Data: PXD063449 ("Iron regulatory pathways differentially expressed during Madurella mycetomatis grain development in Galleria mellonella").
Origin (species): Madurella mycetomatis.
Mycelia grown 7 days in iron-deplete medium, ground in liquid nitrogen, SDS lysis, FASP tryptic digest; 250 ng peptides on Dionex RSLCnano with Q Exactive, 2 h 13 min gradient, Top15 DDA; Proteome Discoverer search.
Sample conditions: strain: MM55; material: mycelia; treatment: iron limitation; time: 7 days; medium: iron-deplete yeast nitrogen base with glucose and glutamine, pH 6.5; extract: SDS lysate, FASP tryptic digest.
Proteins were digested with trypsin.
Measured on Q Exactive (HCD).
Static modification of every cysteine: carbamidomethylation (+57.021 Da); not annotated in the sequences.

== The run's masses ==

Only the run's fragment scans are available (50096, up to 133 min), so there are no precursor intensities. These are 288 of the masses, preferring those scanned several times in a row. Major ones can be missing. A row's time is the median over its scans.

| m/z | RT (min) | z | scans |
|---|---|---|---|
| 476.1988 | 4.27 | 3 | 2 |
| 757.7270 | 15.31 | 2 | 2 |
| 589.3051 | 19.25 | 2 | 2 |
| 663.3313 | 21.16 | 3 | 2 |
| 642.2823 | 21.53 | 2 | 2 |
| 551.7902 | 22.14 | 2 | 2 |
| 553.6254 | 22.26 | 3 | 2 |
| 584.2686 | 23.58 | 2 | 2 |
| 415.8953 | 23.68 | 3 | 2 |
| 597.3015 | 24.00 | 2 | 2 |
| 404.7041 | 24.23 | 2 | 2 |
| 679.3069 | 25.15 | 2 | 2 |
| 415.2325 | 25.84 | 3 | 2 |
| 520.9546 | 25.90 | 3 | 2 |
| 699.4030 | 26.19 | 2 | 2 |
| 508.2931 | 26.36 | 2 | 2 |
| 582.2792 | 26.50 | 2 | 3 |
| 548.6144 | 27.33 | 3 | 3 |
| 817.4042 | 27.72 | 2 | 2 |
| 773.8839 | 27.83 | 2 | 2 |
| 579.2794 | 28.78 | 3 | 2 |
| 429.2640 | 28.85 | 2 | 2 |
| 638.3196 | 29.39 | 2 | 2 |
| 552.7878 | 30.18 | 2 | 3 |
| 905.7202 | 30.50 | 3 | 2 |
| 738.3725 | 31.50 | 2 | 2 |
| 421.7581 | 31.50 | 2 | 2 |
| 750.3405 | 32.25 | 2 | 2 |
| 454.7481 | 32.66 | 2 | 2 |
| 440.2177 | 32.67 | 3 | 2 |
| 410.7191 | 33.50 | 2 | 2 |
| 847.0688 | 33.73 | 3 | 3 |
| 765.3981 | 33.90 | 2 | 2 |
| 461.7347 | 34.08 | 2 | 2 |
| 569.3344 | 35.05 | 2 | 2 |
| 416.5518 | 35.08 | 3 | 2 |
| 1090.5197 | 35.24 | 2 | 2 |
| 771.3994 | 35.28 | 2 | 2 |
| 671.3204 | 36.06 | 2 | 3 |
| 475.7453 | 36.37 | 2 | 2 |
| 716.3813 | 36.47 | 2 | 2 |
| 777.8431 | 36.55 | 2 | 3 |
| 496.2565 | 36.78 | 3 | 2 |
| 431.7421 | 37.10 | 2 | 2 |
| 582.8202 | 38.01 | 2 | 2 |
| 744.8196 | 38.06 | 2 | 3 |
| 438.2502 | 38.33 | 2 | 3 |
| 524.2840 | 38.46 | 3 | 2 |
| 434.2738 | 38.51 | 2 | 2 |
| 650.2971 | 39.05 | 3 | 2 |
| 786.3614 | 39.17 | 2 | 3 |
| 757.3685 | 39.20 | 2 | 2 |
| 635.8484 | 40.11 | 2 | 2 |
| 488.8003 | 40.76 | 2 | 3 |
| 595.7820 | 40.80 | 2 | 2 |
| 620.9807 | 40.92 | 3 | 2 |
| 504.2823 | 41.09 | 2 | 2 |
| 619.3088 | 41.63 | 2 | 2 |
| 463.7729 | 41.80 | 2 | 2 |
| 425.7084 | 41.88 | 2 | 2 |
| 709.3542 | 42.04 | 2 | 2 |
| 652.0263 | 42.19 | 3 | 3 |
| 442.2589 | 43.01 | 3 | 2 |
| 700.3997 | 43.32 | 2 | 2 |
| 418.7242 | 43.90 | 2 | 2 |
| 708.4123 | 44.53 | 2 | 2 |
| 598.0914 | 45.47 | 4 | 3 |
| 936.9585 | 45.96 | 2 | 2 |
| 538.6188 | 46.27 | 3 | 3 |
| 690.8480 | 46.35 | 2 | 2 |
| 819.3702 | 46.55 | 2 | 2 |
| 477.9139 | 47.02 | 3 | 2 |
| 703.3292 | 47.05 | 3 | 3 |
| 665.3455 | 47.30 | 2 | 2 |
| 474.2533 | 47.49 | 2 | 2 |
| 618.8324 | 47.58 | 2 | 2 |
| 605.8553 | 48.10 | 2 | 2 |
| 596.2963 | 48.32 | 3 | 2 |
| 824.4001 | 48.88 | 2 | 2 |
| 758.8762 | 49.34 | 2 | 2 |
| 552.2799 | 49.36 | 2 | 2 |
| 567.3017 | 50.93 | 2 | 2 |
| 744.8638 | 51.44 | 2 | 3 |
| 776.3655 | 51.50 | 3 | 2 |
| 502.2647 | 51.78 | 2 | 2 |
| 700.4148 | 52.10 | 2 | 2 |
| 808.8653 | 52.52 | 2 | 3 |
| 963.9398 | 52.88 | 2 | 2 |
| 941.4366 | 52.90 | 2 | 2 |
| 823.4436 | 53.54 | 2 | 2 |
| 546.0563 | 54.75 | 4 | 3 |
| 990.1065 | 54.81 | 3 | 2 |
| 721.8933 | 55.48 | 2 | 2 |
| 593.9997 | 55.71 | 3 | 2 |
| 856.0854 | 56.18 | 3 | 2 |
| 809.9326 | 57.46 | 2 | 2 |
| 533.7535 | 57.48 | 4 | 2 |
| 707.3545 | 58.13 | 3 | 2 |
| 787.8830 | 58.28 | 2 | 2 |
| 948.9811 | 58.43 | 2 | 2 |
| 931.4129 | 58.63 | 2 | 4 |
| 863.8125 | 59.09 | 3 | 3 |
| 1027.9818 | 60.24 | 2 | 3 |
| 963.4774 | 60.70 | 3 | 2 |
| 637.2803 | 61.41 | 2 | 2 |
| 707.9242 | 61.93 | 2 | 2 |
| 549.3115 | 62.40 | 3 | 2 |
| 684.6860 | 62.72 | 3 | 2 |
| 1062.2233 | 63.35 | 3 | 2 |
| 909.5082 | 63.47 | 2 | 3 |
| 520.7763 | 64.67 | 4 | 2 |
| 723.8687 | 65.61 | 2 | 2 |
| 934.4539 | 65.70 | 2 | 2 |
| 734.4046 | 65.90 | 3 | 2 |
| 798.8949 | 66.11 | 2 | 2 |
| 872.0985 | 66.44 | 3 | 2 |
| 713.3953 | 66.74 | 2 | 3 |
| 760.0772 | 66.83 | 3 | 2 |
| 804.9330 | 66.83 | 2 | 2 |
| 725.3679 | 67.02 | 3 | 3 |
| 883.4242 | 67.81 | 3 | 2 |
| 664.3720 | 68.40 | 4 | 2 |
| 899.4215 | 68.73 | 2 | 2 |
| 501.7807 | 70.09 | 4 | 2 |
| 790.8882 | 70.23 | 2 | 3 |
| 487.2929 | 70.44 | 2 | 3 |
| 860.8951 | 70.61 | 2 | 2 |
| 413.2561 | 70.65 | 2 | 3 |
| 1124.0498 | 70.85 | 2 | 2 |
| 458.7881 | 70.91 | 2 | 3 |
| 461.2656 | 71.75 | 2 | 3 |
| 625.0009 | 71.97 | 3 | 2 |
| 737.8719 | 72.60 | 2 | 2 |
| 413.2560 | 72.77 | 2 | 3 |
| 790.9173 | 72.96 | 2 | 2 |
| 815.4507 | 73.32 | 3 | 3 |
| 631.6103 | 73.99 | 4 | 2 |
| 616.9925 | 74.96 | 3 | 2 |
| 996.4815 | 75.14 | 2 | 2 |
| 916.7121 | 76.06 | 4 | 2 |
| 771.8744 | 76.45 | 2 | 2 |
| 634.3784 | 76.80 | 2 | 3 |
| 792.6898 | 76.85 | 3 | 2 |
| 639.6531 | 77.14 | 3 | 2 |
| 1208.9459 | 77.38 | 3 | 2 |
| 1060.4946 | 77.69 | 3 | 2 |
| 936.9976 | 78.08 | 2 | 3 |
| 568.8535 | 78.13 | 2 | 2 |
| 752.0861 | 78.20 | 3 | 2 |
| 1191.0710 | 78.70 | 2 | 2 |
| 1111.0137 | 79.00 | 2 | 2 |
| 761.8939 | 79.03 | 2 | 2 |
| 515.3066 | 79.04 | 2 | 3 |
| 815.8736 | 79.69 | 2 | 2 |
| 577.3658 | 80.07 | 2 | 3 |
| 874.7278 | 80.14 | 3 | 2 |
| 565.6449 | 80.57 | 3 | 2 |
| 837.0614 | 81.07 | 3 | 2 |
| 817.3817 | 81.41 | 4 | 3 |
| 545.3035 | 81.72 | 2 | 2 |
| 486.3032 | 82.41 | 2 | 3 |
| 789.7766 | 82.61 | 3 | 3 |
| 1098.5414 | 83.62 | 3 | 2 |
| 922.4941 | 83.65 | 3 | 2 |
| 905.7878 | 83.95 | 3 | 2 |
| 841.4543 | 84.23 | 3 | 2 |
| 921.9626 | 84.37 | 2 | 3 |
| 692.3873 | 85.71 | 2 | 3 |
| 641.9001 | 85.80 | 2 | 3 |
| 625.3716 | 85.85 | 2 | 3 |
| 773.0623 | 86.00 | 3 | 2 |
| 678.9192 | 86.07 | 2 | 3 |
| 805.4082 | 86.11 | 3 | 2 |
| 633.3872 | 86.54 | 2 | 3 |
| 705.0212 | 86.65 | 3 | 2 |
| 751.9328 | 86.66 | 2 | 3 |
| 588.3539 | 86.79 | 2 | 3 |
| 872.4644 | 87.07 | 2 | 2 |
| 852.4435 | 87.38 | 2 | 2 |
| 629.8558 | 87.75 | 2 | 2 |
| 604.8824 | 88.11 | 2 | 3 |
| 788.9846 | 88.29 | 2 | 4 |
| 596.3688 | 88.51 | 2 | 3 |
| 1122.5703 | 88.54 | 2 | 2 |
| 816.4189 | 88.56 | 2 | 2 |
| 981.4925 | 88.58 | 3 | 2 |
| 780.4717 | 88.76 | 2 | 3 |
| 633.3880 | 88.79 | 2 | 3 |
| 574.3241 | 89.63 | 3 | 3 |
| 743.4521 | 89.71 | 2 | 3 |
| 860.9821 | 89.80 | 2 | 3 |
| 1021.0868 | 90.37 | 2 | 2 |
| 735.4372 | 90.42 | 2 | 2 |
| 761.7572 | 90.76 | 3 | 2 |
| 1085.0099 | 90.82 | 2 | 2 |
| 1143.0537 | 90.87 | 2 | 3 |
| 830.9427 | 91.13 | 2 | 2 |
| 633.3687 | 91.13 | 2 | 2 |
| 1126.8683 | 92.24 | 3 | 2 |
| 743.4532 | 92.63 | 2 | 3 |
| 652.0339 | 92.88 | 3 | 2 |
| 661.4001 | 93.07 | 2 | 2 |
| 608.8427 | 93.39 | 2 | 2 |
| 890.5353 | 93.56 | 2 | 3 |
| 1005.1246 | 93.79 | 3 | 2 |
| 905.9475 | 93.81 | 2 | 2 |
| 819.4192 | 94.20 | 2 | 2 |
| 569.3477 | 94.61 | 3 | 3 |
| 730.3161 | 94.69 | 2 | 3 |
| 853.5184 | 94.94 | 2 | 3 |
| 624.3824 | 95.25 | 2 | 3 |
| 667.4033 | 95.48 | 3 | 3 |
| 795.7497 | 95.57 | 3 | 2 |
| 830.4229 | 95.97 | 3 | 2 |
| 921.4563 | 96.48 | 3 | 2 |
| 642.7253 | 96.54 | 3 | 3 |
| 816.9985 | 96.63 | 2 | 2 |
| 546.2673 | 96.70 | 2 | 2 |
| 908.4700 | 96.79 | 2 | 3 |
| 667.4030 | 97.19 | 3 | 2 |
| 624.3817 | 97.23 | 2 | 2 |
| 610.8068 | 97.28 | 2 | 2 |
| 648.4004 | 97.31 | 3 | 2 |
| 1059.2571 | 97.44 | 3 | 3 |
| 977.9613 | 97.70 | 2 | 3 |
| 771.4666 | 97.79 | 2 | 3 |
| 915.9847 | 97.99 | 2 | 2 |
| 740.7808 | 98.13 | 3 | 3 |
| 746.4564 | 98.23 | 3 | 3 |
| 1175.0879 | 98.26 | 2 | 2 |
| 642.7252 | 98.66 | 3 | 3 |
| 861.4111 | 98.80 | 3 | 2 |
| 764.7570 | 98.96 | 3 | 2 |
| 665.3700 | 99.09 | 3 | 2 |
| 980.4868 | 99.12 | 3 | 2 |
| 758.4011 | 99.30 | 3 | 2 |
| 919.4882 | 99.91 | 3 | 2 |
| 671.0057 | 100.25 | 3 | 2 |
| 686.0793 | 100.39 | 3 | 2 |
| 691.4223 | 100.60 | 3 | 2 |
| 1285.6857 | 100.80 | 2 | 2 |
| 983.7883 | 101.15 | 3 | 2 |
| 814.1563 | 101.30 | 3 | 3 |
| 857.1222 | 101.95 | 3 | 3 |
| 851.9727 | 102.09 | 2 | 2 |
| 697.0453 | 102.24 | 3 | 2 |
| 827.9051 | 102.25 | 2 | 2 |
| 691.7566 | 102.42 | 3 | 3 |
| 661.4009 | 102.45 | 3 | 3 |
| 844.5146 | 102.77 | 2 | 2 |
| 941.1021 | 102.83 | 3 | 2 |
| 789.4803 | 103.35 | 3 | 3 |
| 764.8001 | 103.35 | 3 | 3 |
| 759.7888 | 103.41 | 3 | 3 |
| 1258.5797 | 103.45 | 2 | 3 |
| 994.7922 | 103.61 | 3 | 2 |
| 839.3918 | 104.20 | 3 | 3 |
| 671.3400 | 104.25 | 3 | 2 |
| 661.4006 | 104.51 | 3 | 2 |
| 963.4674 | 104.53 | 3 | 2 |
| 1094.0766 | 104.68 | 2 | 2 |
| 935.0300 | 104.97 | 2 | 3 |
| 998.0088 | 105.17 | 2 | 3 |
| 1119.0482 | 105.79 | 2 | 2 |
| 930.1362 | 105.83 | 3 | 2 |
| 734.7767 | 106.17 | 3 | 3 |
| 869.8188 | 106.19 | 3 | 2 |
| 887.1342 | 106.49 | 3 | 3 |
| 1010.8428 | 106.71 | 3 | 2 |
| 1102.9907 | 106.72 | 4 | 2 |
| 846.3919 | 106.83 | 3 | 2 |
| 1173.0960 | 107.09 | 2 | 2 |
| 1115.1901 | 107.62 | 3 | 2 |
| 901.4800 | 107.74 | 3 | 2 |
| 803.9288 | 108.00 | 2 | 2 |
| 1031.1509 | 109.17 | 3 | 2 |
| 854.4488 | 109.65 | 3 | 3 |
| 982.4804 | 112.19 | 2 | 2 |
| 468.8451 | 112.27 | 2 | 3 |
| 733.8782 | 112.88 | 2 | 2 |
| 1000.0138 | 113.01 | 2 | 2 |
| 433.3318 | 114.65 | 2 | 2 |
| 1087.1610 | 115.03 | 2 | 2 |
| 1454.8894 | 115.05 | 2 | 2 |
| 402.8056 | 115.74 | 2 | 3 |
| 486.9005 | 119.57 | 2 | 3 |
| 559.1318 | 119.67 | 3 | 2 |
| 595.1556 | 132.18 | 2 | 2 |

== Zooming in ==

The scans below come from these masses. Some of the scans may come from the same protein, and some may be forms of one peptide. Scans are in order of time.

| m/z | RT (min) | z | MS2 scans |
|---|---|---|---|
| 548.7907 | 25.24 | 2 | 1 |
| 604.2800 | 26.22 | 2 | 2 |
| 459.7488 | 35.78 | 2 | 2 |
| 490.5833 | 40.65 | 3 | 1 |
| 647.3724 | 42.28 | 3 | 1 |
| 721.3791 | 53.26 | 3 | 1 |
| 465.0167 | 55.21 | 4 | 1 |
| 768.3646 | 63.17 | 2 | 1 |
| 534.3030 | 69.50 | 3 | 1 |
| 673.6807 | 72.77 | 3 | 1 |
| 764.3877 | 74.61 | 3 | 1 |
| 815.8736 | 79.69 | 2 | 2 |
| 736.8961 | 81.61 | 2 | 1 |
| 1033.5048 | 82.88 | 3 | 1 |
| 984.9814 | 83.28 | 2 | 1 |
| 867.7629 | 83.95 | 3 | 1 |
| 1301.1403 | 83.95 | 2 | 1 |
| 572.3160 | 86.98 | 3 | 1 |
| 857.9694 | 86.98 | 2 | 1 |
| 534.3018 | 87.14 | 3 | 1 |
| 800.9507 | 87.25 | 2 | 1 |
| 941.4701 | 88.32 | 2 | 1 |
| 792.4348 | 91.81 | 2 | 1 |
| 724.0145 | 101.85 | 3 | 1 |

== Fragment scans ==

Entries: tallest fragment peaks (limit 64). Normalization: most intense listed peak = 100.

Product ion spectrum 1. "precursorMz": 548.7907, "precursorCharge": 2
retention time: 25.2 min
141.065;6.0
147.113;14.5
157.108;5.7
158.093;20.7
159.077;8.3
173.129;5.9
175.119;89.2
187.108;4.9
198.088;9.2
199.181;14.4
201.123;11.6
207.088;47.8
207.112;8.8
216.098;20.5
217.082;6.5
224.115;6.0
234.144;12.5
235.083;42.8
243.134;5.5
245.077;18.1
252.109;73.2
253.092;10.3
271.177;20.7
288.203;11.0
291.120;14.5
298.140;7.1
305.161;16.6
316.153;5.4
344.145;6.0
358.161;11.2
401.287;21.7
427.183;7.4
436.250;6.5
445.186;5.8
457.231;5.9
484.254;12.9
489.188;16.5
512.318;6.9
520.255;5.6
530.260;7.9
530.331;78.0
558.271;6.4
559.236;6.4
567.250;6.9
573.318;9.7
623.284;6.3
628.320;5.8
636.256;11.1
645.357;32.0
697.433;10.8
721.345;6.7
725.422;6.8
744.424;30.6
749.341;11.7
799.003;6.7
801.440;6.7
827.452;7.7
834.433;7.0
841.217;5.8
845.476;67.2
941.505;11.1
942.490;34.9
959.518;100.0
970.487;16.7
What each peak is:
- 175.119: y1
- 288.203: y2
- 401.287: y3
- 530.331: y4
- 645.357: y5
- 744.424: y6
- 845.476: y7
- 959.518: y8
- 252.109: b2
- 567.250: b5
- 157.108: y1-H2O
- 158.093: y1-NH3
- 271.177: y2-NH3
- 512.318: y4-H2O
- 941.505: y8-H2O
- 942.490: y8-NH3
- 235.083: b2-NH3
- 224.115: a2
- 173.129: internal-TV-CO
- 198.088: internal-NT-H2O
- 201.123: internal-TV
- 216.098: internal-NT
- 217.082: internal-DE-CO
- 243.134: internal-EI
- 245.077: internal-DE
- 298.140: internal-TVD-H2O
- 316.153: internal-TVD
- 344.145: internal-VDE
- 358.161: internal-DEI
- 457.231: internal-VDEI
Suggested sequence: HNTVDEILR (0.99)

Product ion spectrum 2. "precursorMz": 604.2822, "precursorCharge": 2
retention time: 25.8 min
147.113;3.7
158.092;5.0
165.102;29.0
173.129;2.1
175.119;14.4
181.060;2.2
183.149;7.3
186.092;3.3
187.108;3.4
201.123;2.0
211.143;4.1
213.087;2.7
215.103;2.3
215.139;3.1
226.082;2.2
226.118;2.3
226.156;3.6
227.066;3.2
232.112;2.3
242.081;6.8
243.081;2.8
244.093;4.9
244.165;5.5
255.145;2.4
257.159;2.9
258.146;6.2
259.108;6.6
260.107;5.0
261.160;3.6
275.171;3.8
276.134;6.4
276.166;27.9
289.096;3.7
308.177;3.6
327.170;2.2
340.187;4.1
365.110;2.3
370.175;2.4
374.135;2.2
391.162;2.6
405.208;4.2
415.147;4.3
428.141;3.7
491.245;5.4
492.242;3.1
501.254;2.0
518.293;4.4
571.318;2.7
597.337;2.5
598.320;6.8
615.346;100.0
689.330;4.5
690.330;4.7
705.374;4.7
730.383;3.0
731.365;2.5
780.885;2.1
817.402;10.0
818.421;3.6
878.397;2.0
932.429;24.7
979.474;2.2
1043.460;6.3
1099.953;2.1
What each peak is:
- 175.119: y1
- 276.166: y2
- 405.208: y3
- 518.293: y4
- 615.346: y5
- 308.177: y5²⁺
- 817.402: y7
- 932.429: y8
- 276.134: b2
- 391.162: b3
- 158.092: y1-NH3
- 597.337: y5-H2O
- 598.320: y5-NH3
- 1043.460: y9-NH3
- 259.108: b2-NH3
- 374.135: b3-NH3
- 183.149: internal-PI-CO
- 211.143: internal-PI
- 213.087: internal-DP
- 244.093: internal-QD
- 340.187: internal-PIE
- 415.147: internal-DSDP
Suggested sequence: FQDSDPIETR (0.99)

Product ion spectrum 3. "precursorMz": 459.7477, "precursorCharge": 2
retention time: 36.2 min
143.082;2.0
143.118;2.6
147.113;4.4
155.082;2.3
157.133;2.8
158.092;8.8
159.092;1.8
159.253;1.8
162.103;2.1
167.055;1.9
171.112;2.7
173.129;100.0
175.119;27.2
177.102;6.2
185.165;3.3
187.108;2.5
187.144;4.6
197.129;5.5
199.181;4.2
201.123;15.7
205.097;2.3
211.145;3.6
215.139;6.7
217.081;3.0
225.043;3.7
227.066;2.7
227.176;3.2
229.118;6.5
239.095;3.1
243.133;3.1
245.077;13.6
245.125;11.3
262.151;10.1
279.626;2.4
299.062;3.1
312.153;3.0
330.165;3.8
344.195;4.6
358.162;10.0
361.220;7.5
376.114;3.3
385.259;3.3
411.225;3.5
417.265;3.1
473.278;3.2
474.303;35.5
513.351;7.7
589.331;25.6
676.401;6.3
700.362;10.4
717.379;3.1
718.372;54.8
What each peak is:
- 175.119: y1
- 262.151: y2
- 361.220: y3
- 474.303: y4
- 589.331: y5
- 718.372: y6
- 201.123: b2
- 330.165: b3
- 158.092: y1-NH3
- 245.125: y2-NH3
- 344.195: y3-NH3
- 700.362: y6-H2O
- 312.153: b3-H2O
- 173.129: a2
- 187.108: internal-VS
- 215.139: internal-IE-CO
- 217.081: internal-ED-CO
- 227.066: internal-ED-H2O
- 229.118: internal-DL
- 243.133: internal-IE
- 245.077: internal-ED
- 358.162: internal-IED
Suggested sequence: SIEDLVSR (0.99)

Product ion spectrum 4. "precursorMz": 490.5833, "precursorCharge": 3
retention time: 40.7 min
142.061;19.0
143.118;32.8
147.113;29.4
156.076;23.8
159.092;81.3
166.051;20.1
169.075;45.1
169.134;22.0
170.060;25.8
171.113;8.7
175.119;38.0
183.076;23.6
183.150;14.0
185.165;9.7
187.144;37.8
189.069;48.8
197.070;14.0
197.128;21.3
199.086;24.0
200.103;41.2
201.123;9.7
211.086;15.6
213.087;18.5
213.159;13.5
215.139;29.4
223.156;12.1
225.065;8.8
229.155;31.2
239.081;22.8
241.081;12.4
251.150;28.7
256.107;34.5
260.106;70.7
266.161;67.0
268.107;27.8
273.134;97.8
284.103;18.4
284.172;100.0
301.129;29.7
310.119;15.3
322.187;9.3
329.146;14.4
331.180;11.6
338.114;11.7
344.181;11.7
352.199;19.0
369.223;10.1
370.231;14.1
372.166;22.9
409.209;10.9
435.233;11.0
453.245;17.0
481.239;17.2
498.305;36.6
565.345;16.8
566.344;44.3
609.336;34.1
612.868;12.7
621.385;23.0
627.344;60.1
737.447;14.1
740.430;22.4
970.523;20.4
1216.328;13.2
What each peak is:
- 147.113: y1
- 284.172: y2
- 498.305: y4
- 627.344: y5
- 740.430: y6
- 970.523: y8
- 301.129: b2
- 372.166: b3
- 266.161: y2-H2O
- 609.336: y5-H2O
- 284.103: b2-NH3
- 273.134: a2
- 329.146: internal-AQE
- 344.181: internal-ETI
- 352.199: internal-TLH
- 481.239: internal-ETLH
- 159.092: Imm-W
Suggested sequence: NWAQETIETLHK (0.99)

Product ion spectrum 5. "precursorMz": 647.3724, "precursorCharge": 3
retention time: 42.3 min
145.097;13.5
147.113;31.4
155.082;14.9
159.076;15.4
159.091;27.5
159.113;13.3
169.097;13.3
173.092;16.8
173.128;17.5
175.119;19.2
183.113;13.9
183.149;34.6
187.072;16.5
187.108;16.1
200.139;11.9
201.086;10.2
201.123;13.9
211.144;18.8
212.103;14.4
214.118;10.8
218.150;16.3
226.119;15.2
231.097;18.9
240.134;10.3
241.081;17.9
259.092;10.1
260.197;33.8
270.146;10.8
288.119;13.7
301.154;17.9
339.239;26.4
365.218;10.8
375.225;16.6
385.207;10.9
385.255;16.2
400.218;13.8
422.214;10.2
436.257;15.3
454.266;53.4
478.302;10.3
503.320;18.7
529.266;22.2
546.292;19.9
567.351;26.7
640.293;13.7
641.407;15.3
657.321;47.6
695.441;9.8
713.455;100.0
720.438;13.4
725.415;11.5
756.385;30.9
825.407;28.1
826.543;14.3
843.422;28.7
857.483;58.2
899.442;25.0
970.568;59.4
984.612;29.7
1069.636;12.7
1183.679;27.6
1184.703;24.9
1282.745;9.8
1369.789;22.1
What each peak is:
- 147.113: y1
- 260.197: y2
- 375.225: y3
- 503.320: y4
- 713.455: y6
- 826.543: y7
- 984.612: y9
- 200.139: b2
- 529.266: b5
- 657.321: b6
- 756.385: b7
- 843.422: b8
- 422.214: b8²⁺
- 695.441: y6-H2O
- 183.113: b2-NH3
- 640.293: b6-NH3
- 825.407: b8-H2O
- 339.239: internal-PLK
- 454.266: internal-PLKD
- 567.351: internal-PLKDL
Suggested sequence: KAEEAQVSISALPLKDLK (0.99)

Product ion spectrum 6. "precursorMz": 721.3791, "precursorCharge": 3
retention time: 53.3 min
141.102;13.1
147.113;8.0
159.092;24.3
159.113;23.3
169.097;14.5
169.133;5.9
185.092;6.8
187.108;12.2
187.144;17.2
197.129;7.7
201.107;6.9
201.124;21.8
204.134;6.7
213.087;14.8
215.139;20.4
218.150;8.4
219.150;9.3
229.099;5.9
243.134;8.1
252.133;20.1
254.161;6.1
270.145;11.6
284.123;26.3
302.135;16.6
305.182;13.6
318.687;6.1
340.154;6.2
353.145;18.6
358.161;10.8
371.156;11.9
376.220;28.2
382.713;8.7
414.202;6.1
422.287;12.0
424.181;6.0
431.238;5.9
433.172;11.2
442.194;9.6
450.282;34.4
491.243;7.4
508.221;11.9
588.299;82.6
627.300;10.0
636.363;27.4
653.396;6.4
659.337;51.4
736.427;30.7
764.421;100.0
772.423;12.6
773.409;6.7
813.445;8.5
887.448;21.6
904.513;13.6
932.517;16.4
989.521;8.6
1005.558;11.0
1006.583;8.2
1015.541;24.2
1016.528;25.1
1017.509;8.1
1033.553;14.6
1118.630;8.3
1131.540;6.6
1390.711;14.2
What each peak is:
- 147.113: y1
- 218.150: y2
- 305.182: y3
- 376.220: y4
- 491.243: y5
- 588.299: y6
- 659.337: y7
- 772.423: y8
- 887.448: y9
- 254.161: b2
- 450.282: b4
- 636.363: b5
- 318.687: b5²⁺
- 764.421: b6
- 382.713: b6²⁺
- 431.238: b7²⁺
- 932.517: b8
- 1033.553: b9
- 1390.711: b12
- 201.124: y2-NH3
- 1015.541: b9-H2O
- 1016.528: b9-NH3
- 422.287: a4
- 736.427: a6
- 904.513: a8
- 1005.558: a9
- 141.102: internal-PA-CO
- 169.097: internal-PA
- 169.133: internal-PV-CO
- 185.092: internal-PD-CO
- 187.144: internal-TL-CO
- 197.129: internal-PV
- 213.087: internal-PD
- 215.139: internal-TL
- 243.134: internal-LE
- 252.133: internal-PAT-H2O
- 270.145: internal-PAT
- 284.123: internal-APD
- 358.161: internal-LED
- 371.156: internal-PDAS
- 442.194: internal-PDASA
- 627.300: internal-PATLED
- 159.092: Imm-W
Suggested sequence: RPPVWQPATLEDIAPDASAK (0.99)

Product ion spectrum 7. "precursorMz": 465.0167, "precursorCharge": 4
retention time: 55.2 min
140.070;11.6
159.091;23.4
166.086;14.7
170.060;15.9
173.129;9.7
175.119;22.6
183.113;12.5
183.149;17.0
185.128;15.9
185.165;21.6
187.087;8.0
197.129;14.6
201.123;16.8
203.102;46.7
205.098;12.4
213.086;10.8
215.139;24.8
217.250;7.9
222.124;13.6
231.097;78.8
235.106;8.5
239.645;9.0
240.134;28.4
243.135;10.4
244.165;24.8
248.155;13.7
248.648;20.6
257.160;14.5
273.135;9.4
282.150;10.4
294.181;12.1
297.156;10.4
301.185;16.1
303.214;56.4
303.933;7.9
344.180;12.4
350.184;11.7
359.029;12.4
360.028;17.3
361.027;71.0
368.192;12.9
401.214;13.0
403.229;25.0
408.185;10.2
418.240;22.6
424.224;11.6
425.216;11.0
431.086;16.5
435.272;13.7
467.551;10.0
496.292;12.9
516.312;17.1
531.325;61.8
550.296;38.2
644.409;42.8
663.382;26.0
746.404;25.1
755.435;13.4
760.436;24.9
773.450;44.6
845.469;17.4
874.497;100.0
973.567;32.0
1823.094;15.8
What each peak is:
- 303.214: y2
- 418.240: y3
- 531.325: y4
- 644.409: y5
- 773.450: y6
- 874.497: y7
- 973.567: y8
- 257.160: b2
- 401.214: y3-NH3
- 755.435: y6-H2O
- 240.134: b2-NH3
- 368.192: b3-NH3
- 425.216: b4-NH3
- 344.180: internal-TEI
Suggested sequence: QKQGVTEIVTEILDRK (0.99)

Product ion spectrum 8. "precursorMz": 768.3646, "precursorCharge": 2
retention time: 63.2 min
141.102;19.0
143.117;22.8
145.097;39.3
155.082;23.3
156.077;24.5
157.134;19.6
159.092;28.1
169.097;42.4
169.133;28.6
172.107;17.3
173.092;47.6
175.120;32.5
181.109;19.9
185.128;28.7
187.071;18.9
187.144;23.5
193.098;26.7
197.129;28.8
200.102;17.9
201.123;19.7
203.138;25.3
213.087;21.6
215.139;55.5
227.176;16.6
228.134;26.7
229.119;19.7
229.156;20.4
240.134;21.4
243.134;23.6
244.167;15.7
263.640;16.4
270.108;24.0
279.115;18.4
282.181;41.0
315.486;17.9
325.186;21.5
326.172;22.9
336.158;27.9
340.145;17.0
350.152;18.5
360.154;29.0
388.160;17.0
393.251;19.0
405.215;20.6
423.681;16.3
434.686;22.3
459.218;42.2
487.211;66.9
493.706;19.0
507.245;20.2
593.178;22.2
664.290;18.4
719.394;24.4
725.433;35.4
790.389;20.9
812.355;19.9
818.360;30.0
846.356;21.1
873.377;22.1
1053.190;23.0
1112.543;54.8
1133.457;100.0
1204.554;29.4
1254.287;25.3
What each peak is:
- 203.138: y2
- 279.115: b2
- 350.152: b3
- 487.211: b4
- 846.356: b7
- 423.681: b7²⁺
- 1133.457: b10
- 185.128: y2-H2O
- 459.218: a4
- 818.360: a7
Suggested sequence: FMAHPDFTEGVTAL (0.60)

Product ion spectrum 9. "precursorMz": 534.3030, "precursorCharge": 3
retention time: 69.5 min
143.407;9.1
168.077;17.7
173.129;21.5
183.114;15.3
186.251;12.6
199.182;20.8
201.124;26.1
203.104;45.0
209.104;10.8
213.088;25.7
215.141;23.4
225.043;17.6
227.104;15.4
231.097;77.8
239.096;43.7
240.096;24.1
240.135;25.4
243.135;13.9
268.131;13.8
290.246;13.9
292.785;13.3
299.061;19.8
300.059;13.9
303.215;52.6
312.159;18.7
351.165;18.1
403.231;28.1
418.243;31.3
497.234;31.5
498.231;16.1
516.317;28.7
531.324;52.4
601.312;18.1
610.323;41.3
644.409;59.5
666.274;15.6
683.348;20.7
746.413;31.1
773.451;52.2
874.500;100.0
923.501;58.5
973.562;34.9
Compared with scan 7, the neutral mass is about 256.15 Da lighter. Shared peaks include scan 7's y2, y3, y4, y5, y6, y7 and y8.
What each peak is:
- 303.215: y2
- 418.243: y3
- 531.324: y4
- 644.409: y5
- 773.451: y6
- 874.500: y7
- 973.562: y8
- 168.077: b2-H2O
- 268.131: b3-NH3
- 497.234: b5-H2O
- 610.323: b6-H2O
Suggested sequence: QGVTEIVTEILDRK (0.99)

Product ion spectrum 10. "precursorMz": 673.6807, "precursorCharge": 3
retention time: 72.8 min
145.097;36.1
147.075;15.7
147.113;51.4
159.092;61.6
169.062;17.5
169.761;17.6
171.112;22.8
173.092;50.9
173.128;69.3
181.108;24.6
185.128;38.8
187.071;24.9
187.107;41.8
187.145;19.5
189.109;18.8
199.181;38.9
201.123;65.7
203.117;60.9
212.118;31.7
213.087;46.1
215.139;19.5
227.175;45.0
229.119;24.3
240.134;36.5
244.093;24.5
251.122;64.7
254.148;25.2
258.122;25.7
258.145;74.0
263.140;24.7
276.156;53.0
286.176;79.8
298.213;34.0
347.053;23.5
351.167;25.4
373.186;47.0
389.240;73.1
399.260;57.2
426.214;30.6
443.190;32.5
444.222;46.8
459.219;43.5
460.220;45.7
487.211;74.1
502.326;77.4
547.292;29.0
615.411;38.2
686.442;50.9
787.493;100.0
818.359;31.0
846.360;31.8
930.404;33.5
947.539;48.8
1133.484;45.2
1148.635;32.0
What each peak is:
- 147.113: y1
- 276.156: y2
- 389.240: y3
- 502.326: y4
- 615.411: y5
- 686.442: y6
- 787.493: y7
- 487.211: b4
- 846.360: b7
- 1133.484: b10
- 258.145: y2-H2O
- 251.122: a2
- 459.219: a4
- 286.176: internal-TAL
- 298.213: internal-ALL
- 399.260: internal-TALL
Suggested sequence: FMAHPDFTEGVTALLIEK (0.99)

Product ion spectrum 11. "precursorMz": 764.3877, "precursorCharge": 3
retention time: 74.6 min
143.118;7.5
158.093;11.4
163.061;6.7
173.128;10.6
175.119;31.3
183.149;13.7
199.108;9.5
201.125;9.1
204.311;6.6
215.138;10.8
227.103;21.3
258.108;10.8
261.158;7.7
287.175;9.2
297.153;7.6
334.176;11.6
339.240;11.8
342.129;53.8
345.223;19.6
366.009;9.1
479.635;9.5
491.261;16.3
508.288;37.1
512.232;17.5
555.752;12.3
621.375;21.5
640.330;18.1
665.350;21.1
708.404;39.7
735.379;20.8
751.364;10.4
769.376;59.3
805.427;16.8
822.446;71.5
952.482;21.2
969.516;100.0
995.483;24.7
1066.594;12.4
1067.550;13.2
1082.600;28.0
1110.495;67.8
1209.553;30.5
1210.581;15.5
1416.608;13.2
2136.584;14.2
What each peak is:
- 175.119: y1
- 345.223: y3
- 508.288: y4
- 621.375: y5
- 708.404: y6
- 822.446: y7
- 969.516: y8
- 1082.600: y9
- 339.240: b3
- 640.330: b6
- 769.376: b7
- 1110.495: b10
- 555.752: b10²⁺
- 158.093: y1-NH3
- 491.261: y4-NH3
- 805.427: y7-NH3
- 952.482: y8-NH3
- 751.364: b7-H2O
- 173.128: internal-SL-CO
- 199.108: internal-EP-CO
- 201.125: internal-SL
- 227.103: internal-EP
- 261.158: internal-LF
- 334.176: internal-LYG
- 342.129: internal-DEP
- 512.232: internal-PIEGD
Suggested sequence: KPIEGDEPEDVLFNSLYGLR (0.99)

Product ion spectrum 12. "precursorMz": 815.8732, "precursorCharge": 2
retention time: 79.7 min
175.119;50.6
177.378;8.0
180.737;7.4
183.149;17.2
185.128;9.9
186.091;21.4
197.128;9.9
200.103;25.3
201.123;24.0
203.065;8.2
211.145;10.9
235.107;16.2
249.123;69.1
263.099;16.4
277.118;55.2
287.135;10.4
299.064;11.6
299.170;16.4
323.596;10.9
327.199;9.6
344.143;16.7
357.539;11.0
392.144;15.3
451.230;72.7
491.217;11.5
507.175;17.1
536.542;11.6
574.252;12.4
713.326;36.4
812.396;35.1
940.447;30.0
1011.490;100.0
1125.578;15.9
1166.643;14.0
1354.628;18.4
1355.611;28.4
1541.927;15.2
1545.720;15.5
What each peak is:
- 175.119: y1
- 451.230: y3
- 713.326: y5
- 812.396: y6
- 940.447: y7
- 1011.490: y8
- 1354.628: y11
- 277.118: b2
- 392.144: b3
- 507.175: b4
- 287.135: y2-NH3
- 249.123: a2
- 185.128: internal-IA
- 200.103: internal-AQ
- 299.170: internal-AQV
- 344.143: internal-DDI
Suggested sequence: FEDDIAQVFDFER (0.99)

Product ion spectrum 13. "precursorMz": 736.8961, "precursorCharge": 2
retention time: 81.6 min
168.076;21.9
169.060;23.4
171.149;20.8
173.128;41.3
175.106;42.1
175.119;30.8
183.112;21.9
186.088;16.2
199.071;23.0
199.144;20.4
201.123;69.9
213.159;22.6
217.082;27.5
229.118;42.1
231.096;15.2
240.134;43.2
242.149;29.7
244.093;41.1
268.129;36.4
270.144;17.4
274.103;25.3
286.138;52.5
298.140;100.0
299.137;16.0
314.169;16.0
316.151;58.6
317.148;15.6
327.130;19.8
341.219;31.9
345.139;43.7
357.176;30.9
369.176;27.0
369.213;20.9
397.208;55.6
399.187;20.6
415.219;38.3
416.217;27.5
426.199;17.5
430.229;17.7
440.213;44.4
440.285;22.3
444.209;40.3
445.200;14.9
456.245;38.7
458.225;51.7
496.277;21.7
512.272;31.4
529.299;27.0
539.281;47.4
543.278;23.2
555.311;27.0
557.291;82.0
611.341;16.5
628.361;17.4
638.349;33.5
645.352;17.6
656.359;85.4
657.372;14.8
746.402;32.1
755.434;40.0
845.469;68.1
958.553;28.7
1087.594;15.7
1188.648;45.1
Against scan 9, this peptide measures about 128.11 Da lighter. Moved by the same mass: that scan's y6 to 645.352 (y5 here), y7 to 746.402 (y6 here), y8 to 845.469 (y7 here).
What each peak is:
- 175.119: y1
- 645.352: y5
- 746.402: y6
- 845.469: y7
- 958.553: y8
- 1087.594: y9
- 1188.648: y10
- 186.088: b2
- 168.076: b2-H2O
- 169.060: b2-NH3
- 268.129: b3-NH3
- 369.176: b4-NH3
Suggested sequence: QGVTEIVTEILDR (0.90)

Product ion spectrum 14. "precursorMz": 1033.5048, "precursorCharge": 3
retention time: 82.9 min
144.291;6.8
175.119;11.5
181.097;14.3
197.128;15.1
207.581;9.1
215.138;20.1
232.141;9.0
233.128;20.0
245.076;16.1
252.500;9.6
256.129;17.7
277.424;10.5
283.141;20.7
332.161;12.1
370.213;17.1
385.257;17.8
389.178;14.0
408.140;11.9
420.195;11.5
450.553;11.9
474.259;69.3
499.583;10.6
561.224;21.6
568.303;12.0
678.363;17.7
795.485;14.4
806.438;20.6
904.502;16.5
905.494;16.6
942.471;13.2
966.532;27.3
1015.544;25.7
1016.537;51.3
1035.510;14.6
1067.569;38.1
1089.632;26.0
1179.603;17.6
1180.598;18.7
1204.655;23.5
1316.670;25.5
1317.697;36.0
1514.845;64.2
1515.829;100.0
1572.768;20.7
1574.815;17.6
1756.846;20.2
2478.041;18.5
What each peak is:
- 474.259: y4
- 1179.603: y11
- 245.076: b2
- 966.532: b8
- 1067.569: b9
- 1756.846: b15
- 1180.598: y11 iso1
Suggested sequence: DEPRLELLTPANYDEYPYAGFGIPTEK (0.60)

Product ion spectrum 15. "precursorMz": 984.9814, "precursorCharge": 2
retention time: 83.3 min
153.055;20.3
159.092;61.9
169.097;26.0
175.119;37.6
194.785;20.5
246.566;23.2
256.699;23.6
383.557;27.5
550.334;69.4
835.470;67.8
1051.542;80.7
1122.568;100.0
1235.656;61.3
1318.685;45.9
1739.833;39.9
What each peak is:
- 175.119: y1
- 550.334: y4
- 835.470: y7
- 1051.542: y9
- 1122.568: y10
- 1235.656: y11
Suggested sequence: AALTDDM(ox)LATDVADYLVR (0.90)

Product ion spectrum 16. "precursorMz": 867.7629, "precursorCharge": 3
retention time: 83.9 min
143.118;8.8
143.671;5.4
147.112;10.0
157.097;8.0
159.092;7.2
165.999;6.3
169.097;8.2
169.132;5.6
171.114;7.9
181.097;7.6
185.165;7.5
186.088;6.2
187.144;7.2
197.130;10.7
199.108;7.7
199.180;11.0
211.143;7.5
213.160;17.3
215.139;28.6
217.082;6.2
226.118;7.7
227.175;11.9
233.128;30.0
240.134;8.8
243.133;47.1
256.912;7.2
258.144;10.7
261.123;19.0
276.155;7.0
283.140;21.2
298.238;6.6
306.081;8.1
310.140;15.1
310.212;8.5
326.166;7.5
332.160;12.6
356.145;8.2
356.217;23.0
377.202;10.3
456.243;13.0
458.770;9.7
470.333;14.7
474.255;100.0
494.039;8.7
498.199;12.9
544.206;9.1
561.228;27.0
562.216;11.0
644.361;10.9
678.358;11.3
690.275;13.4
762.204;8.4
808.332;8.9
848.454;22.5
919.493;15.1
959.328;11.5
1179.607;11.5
What each peak is:
- 147.112: y1
- 276.155: y2
- 377.202: y3
- 474.255: y4
- 644.361: y6
- 848.454: y8
- 919.493: y9
- 1179.607: y11
- 243.133: b2
- 356.217: b3
- 258.144: y2-H2O
- 456.243: y4-H2O
- 215.139: a2
- 283.140: internal-PAN
- 332.160: internal-PYA
- 561.228: internal-PANYD
- 690.275: internal-PANYDE
Suggested sequence: LELLTPANYDEYPYAGFGIPTEK (0.90)

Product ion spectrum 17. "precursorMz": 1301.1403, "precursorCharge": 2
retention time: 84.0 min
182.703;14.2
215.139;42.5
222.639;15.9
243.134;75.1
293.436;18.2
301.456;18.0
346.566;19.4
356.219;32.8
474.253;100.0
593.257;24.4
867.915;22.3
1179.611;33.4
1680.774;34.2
The same neutral mass as scan 16, in a different charge state and at about the same time. The peaks in common include that scan's b2, b3, y4 and y11.
What each peak is:
- 474.253: y4
- 1179.611: y11
- 243.134: b2
- 356.219: b3
- 215.139: a2
Suggested sequence: LELLTPANYDEYPYAGFGIPTEK (0.60)

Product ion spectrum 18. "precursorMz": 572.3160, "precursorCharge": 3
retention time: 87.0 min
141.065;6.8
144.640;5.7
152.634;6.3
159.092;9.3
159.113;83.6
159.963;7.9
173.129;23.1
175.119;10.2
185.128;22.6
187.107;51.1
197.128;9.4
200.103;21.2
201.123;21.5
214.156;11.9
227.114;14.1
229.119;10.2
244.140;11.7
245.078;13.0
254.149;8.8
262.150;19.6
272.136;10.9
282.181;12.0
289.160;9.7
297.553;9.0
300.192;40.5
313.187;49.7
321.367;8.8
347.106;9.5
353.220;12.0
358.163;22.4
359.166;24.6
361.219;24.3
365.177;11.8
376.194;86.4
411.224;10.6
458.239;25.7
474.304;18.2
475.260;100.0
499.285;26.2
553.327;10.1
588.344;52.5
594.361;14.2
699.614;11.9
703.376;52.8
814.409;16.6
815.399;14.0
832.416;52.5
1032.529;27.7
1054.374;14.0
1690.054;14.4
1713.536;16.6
What each peak is:
- 289.160: y2
- 376.194: y3
- 475.260: y4
- 588.344: y5
- 703.376: y6
- 832.416: y7
- 1032.529: y9
- 187.107: b2
- 300.192: b3
- 499.285: b5
- 272.136: y2-NH3
- 359.166: y3-NH3
- 458.239: y4-NH3
- 814.409: y7-H2O
- 815.399: y7-NH3
- 282.181: b3-H2O
- 353.220: b4-H2O
- 594.361: b6-H2O
- 159.113: a2
- 173.129: internal-SI-CO
- 185.128: internal-LA
- 200.103: internal-AQ
- 201.123: internal-SI
- 229.119: internal-DL
- 244.140: internal-SR
- 245.078: internal-ED
- 313.187: internal-LAQ
- 358.163: internal-IED
Suggested sequence: SVLAQIASIEDLVSRN (0.99)

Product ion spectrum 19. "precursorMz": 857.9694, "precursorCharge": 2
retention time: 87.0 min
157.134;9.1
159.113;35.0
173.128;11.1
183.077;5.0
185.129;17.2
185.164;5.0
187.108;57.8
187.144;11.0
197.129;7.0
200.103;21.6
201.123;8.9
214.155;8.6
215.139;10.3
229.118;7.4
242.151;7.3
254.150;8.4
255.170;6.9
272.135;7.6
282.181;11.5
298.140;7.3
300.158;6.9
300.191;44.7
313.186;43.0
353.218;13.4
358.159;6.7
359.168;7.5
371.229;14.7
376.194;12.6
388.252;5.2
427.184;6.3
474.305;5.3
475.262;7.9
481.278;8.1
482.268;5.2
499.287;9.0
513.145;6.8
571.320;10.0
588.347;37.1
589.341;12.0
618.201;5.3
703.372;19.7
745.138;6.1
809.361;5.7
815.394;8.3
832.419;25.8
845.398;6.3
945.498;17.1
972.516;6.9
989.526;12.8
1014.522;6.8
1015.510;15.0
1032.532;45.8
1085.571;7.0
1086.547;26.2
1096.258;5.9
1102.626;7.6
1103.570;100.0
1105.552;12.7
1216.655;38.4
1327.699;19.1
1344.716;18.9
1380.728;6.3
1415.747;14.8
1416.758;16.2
The same neutral mass as scan 18, in a different charge state and at about the same time. Shared peaks include scan 18's b3, b5, y3, y4, y5, y6, y7 and y9.
What each peak is:
- 376.194: y3
- 475.262: y4
- 588.347: y5
- 703.372: y6
- 832.419: y7
- 945.498: y8
- 1032.532: y9
- 1103.570: y10
- 1216.655: y11
- 1344.716: y12
- 1415.747: y13
- 187.108: b2
- 300.191: b3
- 371.229: b4
- 499.287: b5
- 272.135: y2-NH3
- 359.168: y3-NH3
- 571.320: y5-NH3
- 815.394: y7-NH3
- 1014.522: y9-H2O
- 1015.510: y9-NH3
- 1086.547: y10-NH3
- 282.181: b3-H2O
- 353.218: b4-H2O
- 481.278: b5-H2O
- 159.113: a2
- 157.134: internal-LA-CO
- 173.128: internal-SI-CO
- 185.129: internal-LA
- 200.103: internal-AQ
- 201.123: internal-SI
- 214.155: internal-QI-CO
- 229.118: internal-DL
- 242.151: internal-QI
- 313.186: internal-LAQ
- 358.159: internal-IED
- 1416.758: y13 iso1
Suggested sequence: SVLAQIASIEDLVSRN (0.99)

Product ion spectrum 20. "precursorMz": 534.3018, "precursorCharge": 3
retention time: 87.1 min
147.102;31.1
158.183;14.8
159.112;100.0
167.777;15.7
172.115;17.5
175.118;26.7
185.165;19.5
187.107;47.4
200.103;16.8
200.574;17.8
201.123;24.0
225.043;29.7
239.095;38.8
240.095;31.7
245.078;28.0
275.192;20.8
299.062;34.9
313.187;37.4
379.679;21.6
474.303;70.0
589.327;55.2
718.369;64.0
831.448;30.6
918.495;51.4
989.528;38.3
Relative to scan 19, the neutral mass is about 114.04 Da lighter. Recurring here: scan 19's b2. Shifted by that mass: scan 19's y5 to 474.303 (y4 here), y6 to 589.327 (y5 here), y7 to 718.369 (y6 here), y8 to 831.448 (y7 here), y9 to 918.495 (y8 here).
What each peak is:
- 175.118: y1
- 474.303: y4
- 589.327: y5
- 718.369: y6
- 831.448: y7
- 918.495: y8
- 989.528: y9
- 187.107: b2
- 159.112: a2
- 200.103: internal-AQ
- 201.123: internal-SI
- 245.078: internal-ED
- 313.187: internal-LAQ
Suggested sequence: SVLAQIASIEDLVSR (0.99)

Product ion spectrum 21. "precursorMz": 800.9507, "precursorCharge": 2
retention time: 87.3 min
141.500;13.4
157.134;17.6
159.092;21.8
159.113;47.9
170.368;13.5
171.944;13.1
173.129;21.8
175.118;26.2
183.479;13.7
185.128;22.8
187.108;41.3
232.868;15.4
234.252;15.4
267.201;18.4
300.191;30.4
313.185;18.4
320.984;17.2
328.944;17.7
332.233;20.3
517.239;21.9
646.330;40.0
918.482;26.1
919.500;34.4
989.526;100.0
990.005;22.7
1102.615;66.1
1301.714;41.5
Same neutral mass as scan 20, in a different charge state and at about the same time. The peaks in common include scan 20's b2, y1, y8 and y9.
What each peak is:
- 175.118: y1
- 918.482: y8
- 989.526: y9
- 1102.615: y10
- 1301.714: y12
- 187.108: b2
- 300.191: b3
- 159.113: a2
- 157.134: internal-LA-CO
- 185.128: internal-LA
- 313.185: internal-LAQ
Suggested sequence: SVLAQIASIEDLVSR (0.90)

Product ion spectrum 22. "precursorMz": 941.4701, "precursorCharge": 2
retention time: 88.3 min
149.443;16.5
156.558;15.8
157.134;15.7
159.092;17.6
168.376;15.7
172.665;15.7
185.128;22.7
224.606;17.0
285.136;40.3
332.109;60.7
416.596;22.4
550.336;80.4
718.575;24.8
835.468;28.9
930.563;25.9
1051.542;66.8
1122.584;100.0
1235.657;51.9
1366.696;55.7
Compared with scan 15, this peptide measures about 87.02 Da lighter. Recurring here: that scan's y4, y7, y9, y10 and y11.
What each peak is:
- 550.336: y4
- 835.468: y7
- 1051.542: y9
- 1122.584: y10
- 1235.657: y11
- 1366.696: y12
- 185.128: b2
- 157.134: a2
- 332.109: internal-TDD
Suggested sequence: ALTDDMLATDVADYLVR (0.90)

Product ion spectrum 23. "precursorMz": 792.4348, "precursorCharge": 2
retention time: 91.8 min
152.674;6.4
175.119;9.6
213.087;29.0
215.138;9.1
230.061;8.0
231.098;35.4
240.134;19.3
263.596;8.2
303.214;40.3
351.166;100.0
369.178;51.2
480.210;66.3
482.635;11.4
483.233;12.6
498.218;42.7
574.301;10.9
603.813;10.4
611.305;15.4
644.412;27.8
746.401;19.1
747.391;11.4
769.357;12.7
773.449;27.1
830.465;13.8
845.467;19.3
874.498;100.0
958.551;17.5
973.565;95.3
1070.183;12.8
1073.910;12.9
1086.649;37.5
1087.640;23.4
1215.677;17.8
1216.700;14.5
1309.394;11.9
Against scan 9, this peptide measures about 17.03 Da lighter. Recurring here: scan 9's y2, y5, y6, y7 and y8.
What each peak is:
- 303.214: y2
- 644.412: y5
- 773.449: y6
- 874.498: y7
- 973.565: y8
- 1086.649: y9
- 1215.677: y10
- 369.178: b4
- 498.218: b5
- 611.305: b6
- 351.166: b4-H2O
- 480.210: b5-H2O
- 240.134: a3
- 213.087: internal-TE-H2O
- 231.098: internal-TE
Suggested sequence: (pyro)-QGVTEIVTEILDRK (0.99)

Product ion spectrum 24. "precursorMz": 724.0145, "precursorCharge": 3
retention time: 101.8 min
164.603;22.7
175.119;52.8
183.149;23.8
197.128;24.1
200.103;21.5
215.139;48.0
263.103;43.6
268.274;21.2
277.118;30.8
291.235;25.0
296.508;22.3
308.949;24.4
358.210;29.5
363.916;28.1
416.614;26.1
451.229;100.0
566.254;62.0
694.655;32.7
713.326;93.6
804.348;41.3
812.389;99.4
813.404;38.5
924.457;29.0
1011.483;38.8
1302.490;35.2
Relative to scan 12, this peptide measures about 539.29 Da heavier. Recurring here: scan 12's y1, y3, y5, y6 and y8.
What each peak is:
- 175.119: y1
- 451.229: y3
- 566.254: y4
- 713.326: y5
- 812.389: y6
- 1011.483: y8
- 215.139: a2
- 200.103: internal-AQ
- 263.103: internal-FD
- 277.118: internal-FE
- 358.210: internal-PLF
Suggested sequence: EISPLFEDDIAQVFDFER (0.90)

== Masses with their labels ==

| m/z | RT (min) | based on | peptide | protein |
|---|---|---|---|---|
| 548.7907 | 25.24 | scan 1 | HNTVDEILR | 3-hydroxyisobutyryl-CoA hydrolase (A0A175W349) |
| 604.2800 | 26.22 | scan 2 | FQDSDPIETR | 3-hydroxyisobutyryl-CoA hydrolase (A0A175W349) |
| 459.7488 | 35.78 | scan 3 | SIEDLVSR | Argininosuccinate lyase (A0A175WC19) |
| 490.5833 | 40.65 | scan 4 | NWAQETIETLHK | 3-hydroxyisobutyryl-CoA hydrolase (A0A175W349) |
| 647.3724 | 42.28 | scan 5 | KAEEAQVSISALPLKDLK | Argininosuccinate lyase (A0A175WC19) |
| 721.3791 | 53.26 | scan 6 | RPPVWQPATLEDIAPDASAK | 3-hydroxyisobutyryl-CoA hydrolase (A0A175W349) |
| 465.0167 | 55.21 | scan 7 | QKQGVTEIVTEILDRK | 3-hydroxyisobutyryl-CoA hydrolase (A0A175W349) |
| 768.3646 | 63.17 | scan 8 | FMAHPDFTEGVTAL (uncertain) | 3-hydroxyisobutyryl-CoA hydrolase (A0A175W349), if the peptide is right |
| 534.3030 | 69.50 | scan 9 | QGVTEIVTEILDRK | 3-hydroxyisobutyryl-CoA hydrolase (A0A175W349) |
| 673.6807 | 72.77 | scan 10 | FMAHPDFTEGVTALLIEK | 3-hydroxyisobutyryl-CoA hydrolase (A0A175W349) |
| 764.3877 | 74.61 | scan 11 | KPIEGDEPEDVLFNSLYGLR | 3-hydroxyisobutyryl-CoA hydrolase (A0A175W349) |
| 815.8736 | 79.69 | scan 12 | FEDDIAQVFDFER | Argininosuccinate lyase (A0A175WC19) |
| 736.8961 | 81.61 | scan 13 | QGVTEIVTEILDR | 3-hydroxyisobutyryl-CoA hydrolase (A0A175W349) |
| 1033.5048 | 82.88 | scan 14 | DEPRLELLTPANYDEYPYAGFGIPTEK (uncertain) | 3-hydroxyisobutyryl-CoA hydrolase (A0A175W349), if the peptide is right |
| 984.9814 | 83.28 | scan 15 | AALTDDM(ox)LATDVADYLVR | Argininosuccinate lyase (A0A175WC19) |
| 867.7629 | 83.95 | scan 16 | LELLTPANYDEYPYAGFGIPTEK | 3-hydroxyisobutyryl-CoA hydrolase (A0A175W349) |
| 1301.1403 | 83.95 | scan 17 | LELLTPANYDEYPYAGFGIPTEK (uncertain) | 3-hydroxyisobutyryl-CoA hydrolase (A0A175W349), if the peptide is right |
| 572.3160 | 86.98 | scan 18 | SVLAQIASIEDLVSRN | Argininosuccinate lyase (A0A175WC19) |
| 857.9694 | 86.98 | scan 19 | SVLAQIASIEDLVSRN | Argininosuccinate lyase (A0A175WC19) |
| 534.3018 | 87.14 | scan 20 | SVLAQIASIEDLVSR | Argininosuccinate lyase (A0A175WC19) |
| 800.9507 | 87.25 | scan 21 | SVLAQIASIEDLVSR | Argininosuccinate lyase (A0A175WC19) |
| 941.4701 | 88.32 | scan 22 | ALTDDMLATDVADYLVR | Argininosuccinate lyase (A0A175WC19) |
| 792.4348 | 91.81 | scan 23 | (pyro)-QGVTEIVTEILDRK | 3-hydroxyisobutyryl-CoA hydrolase (A0A175W349) |
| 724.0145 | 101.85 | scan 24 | EISPLFEDDIAQVFDFER | Argininosuccinate lyase (A0A175WC19) |

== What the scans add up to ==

- Scans 1, 2, 4, 6, 7, 9, 10, 11, 13, 16 and 23: 10 peptides of 3-hydroxyisobutyryl-CoA hydrolase (MMYC01_204207, A0A175W349). These scans cover residues 56-75, 265-274, 311-319, 330-341, 376-413, 428-450 and 476-491 of its 507 residues. Scans 8, 14 and 17 may belong here too.
- Scans 3, 5, 12, 15, 18, 19, 20, 21, 22 and 24: 8 peptides of Argininosuccinate lyase (MMYC01_202187, A0A175WC19). These scans cover residues 365-382, 400-435 and 450-465 of its 465 residues.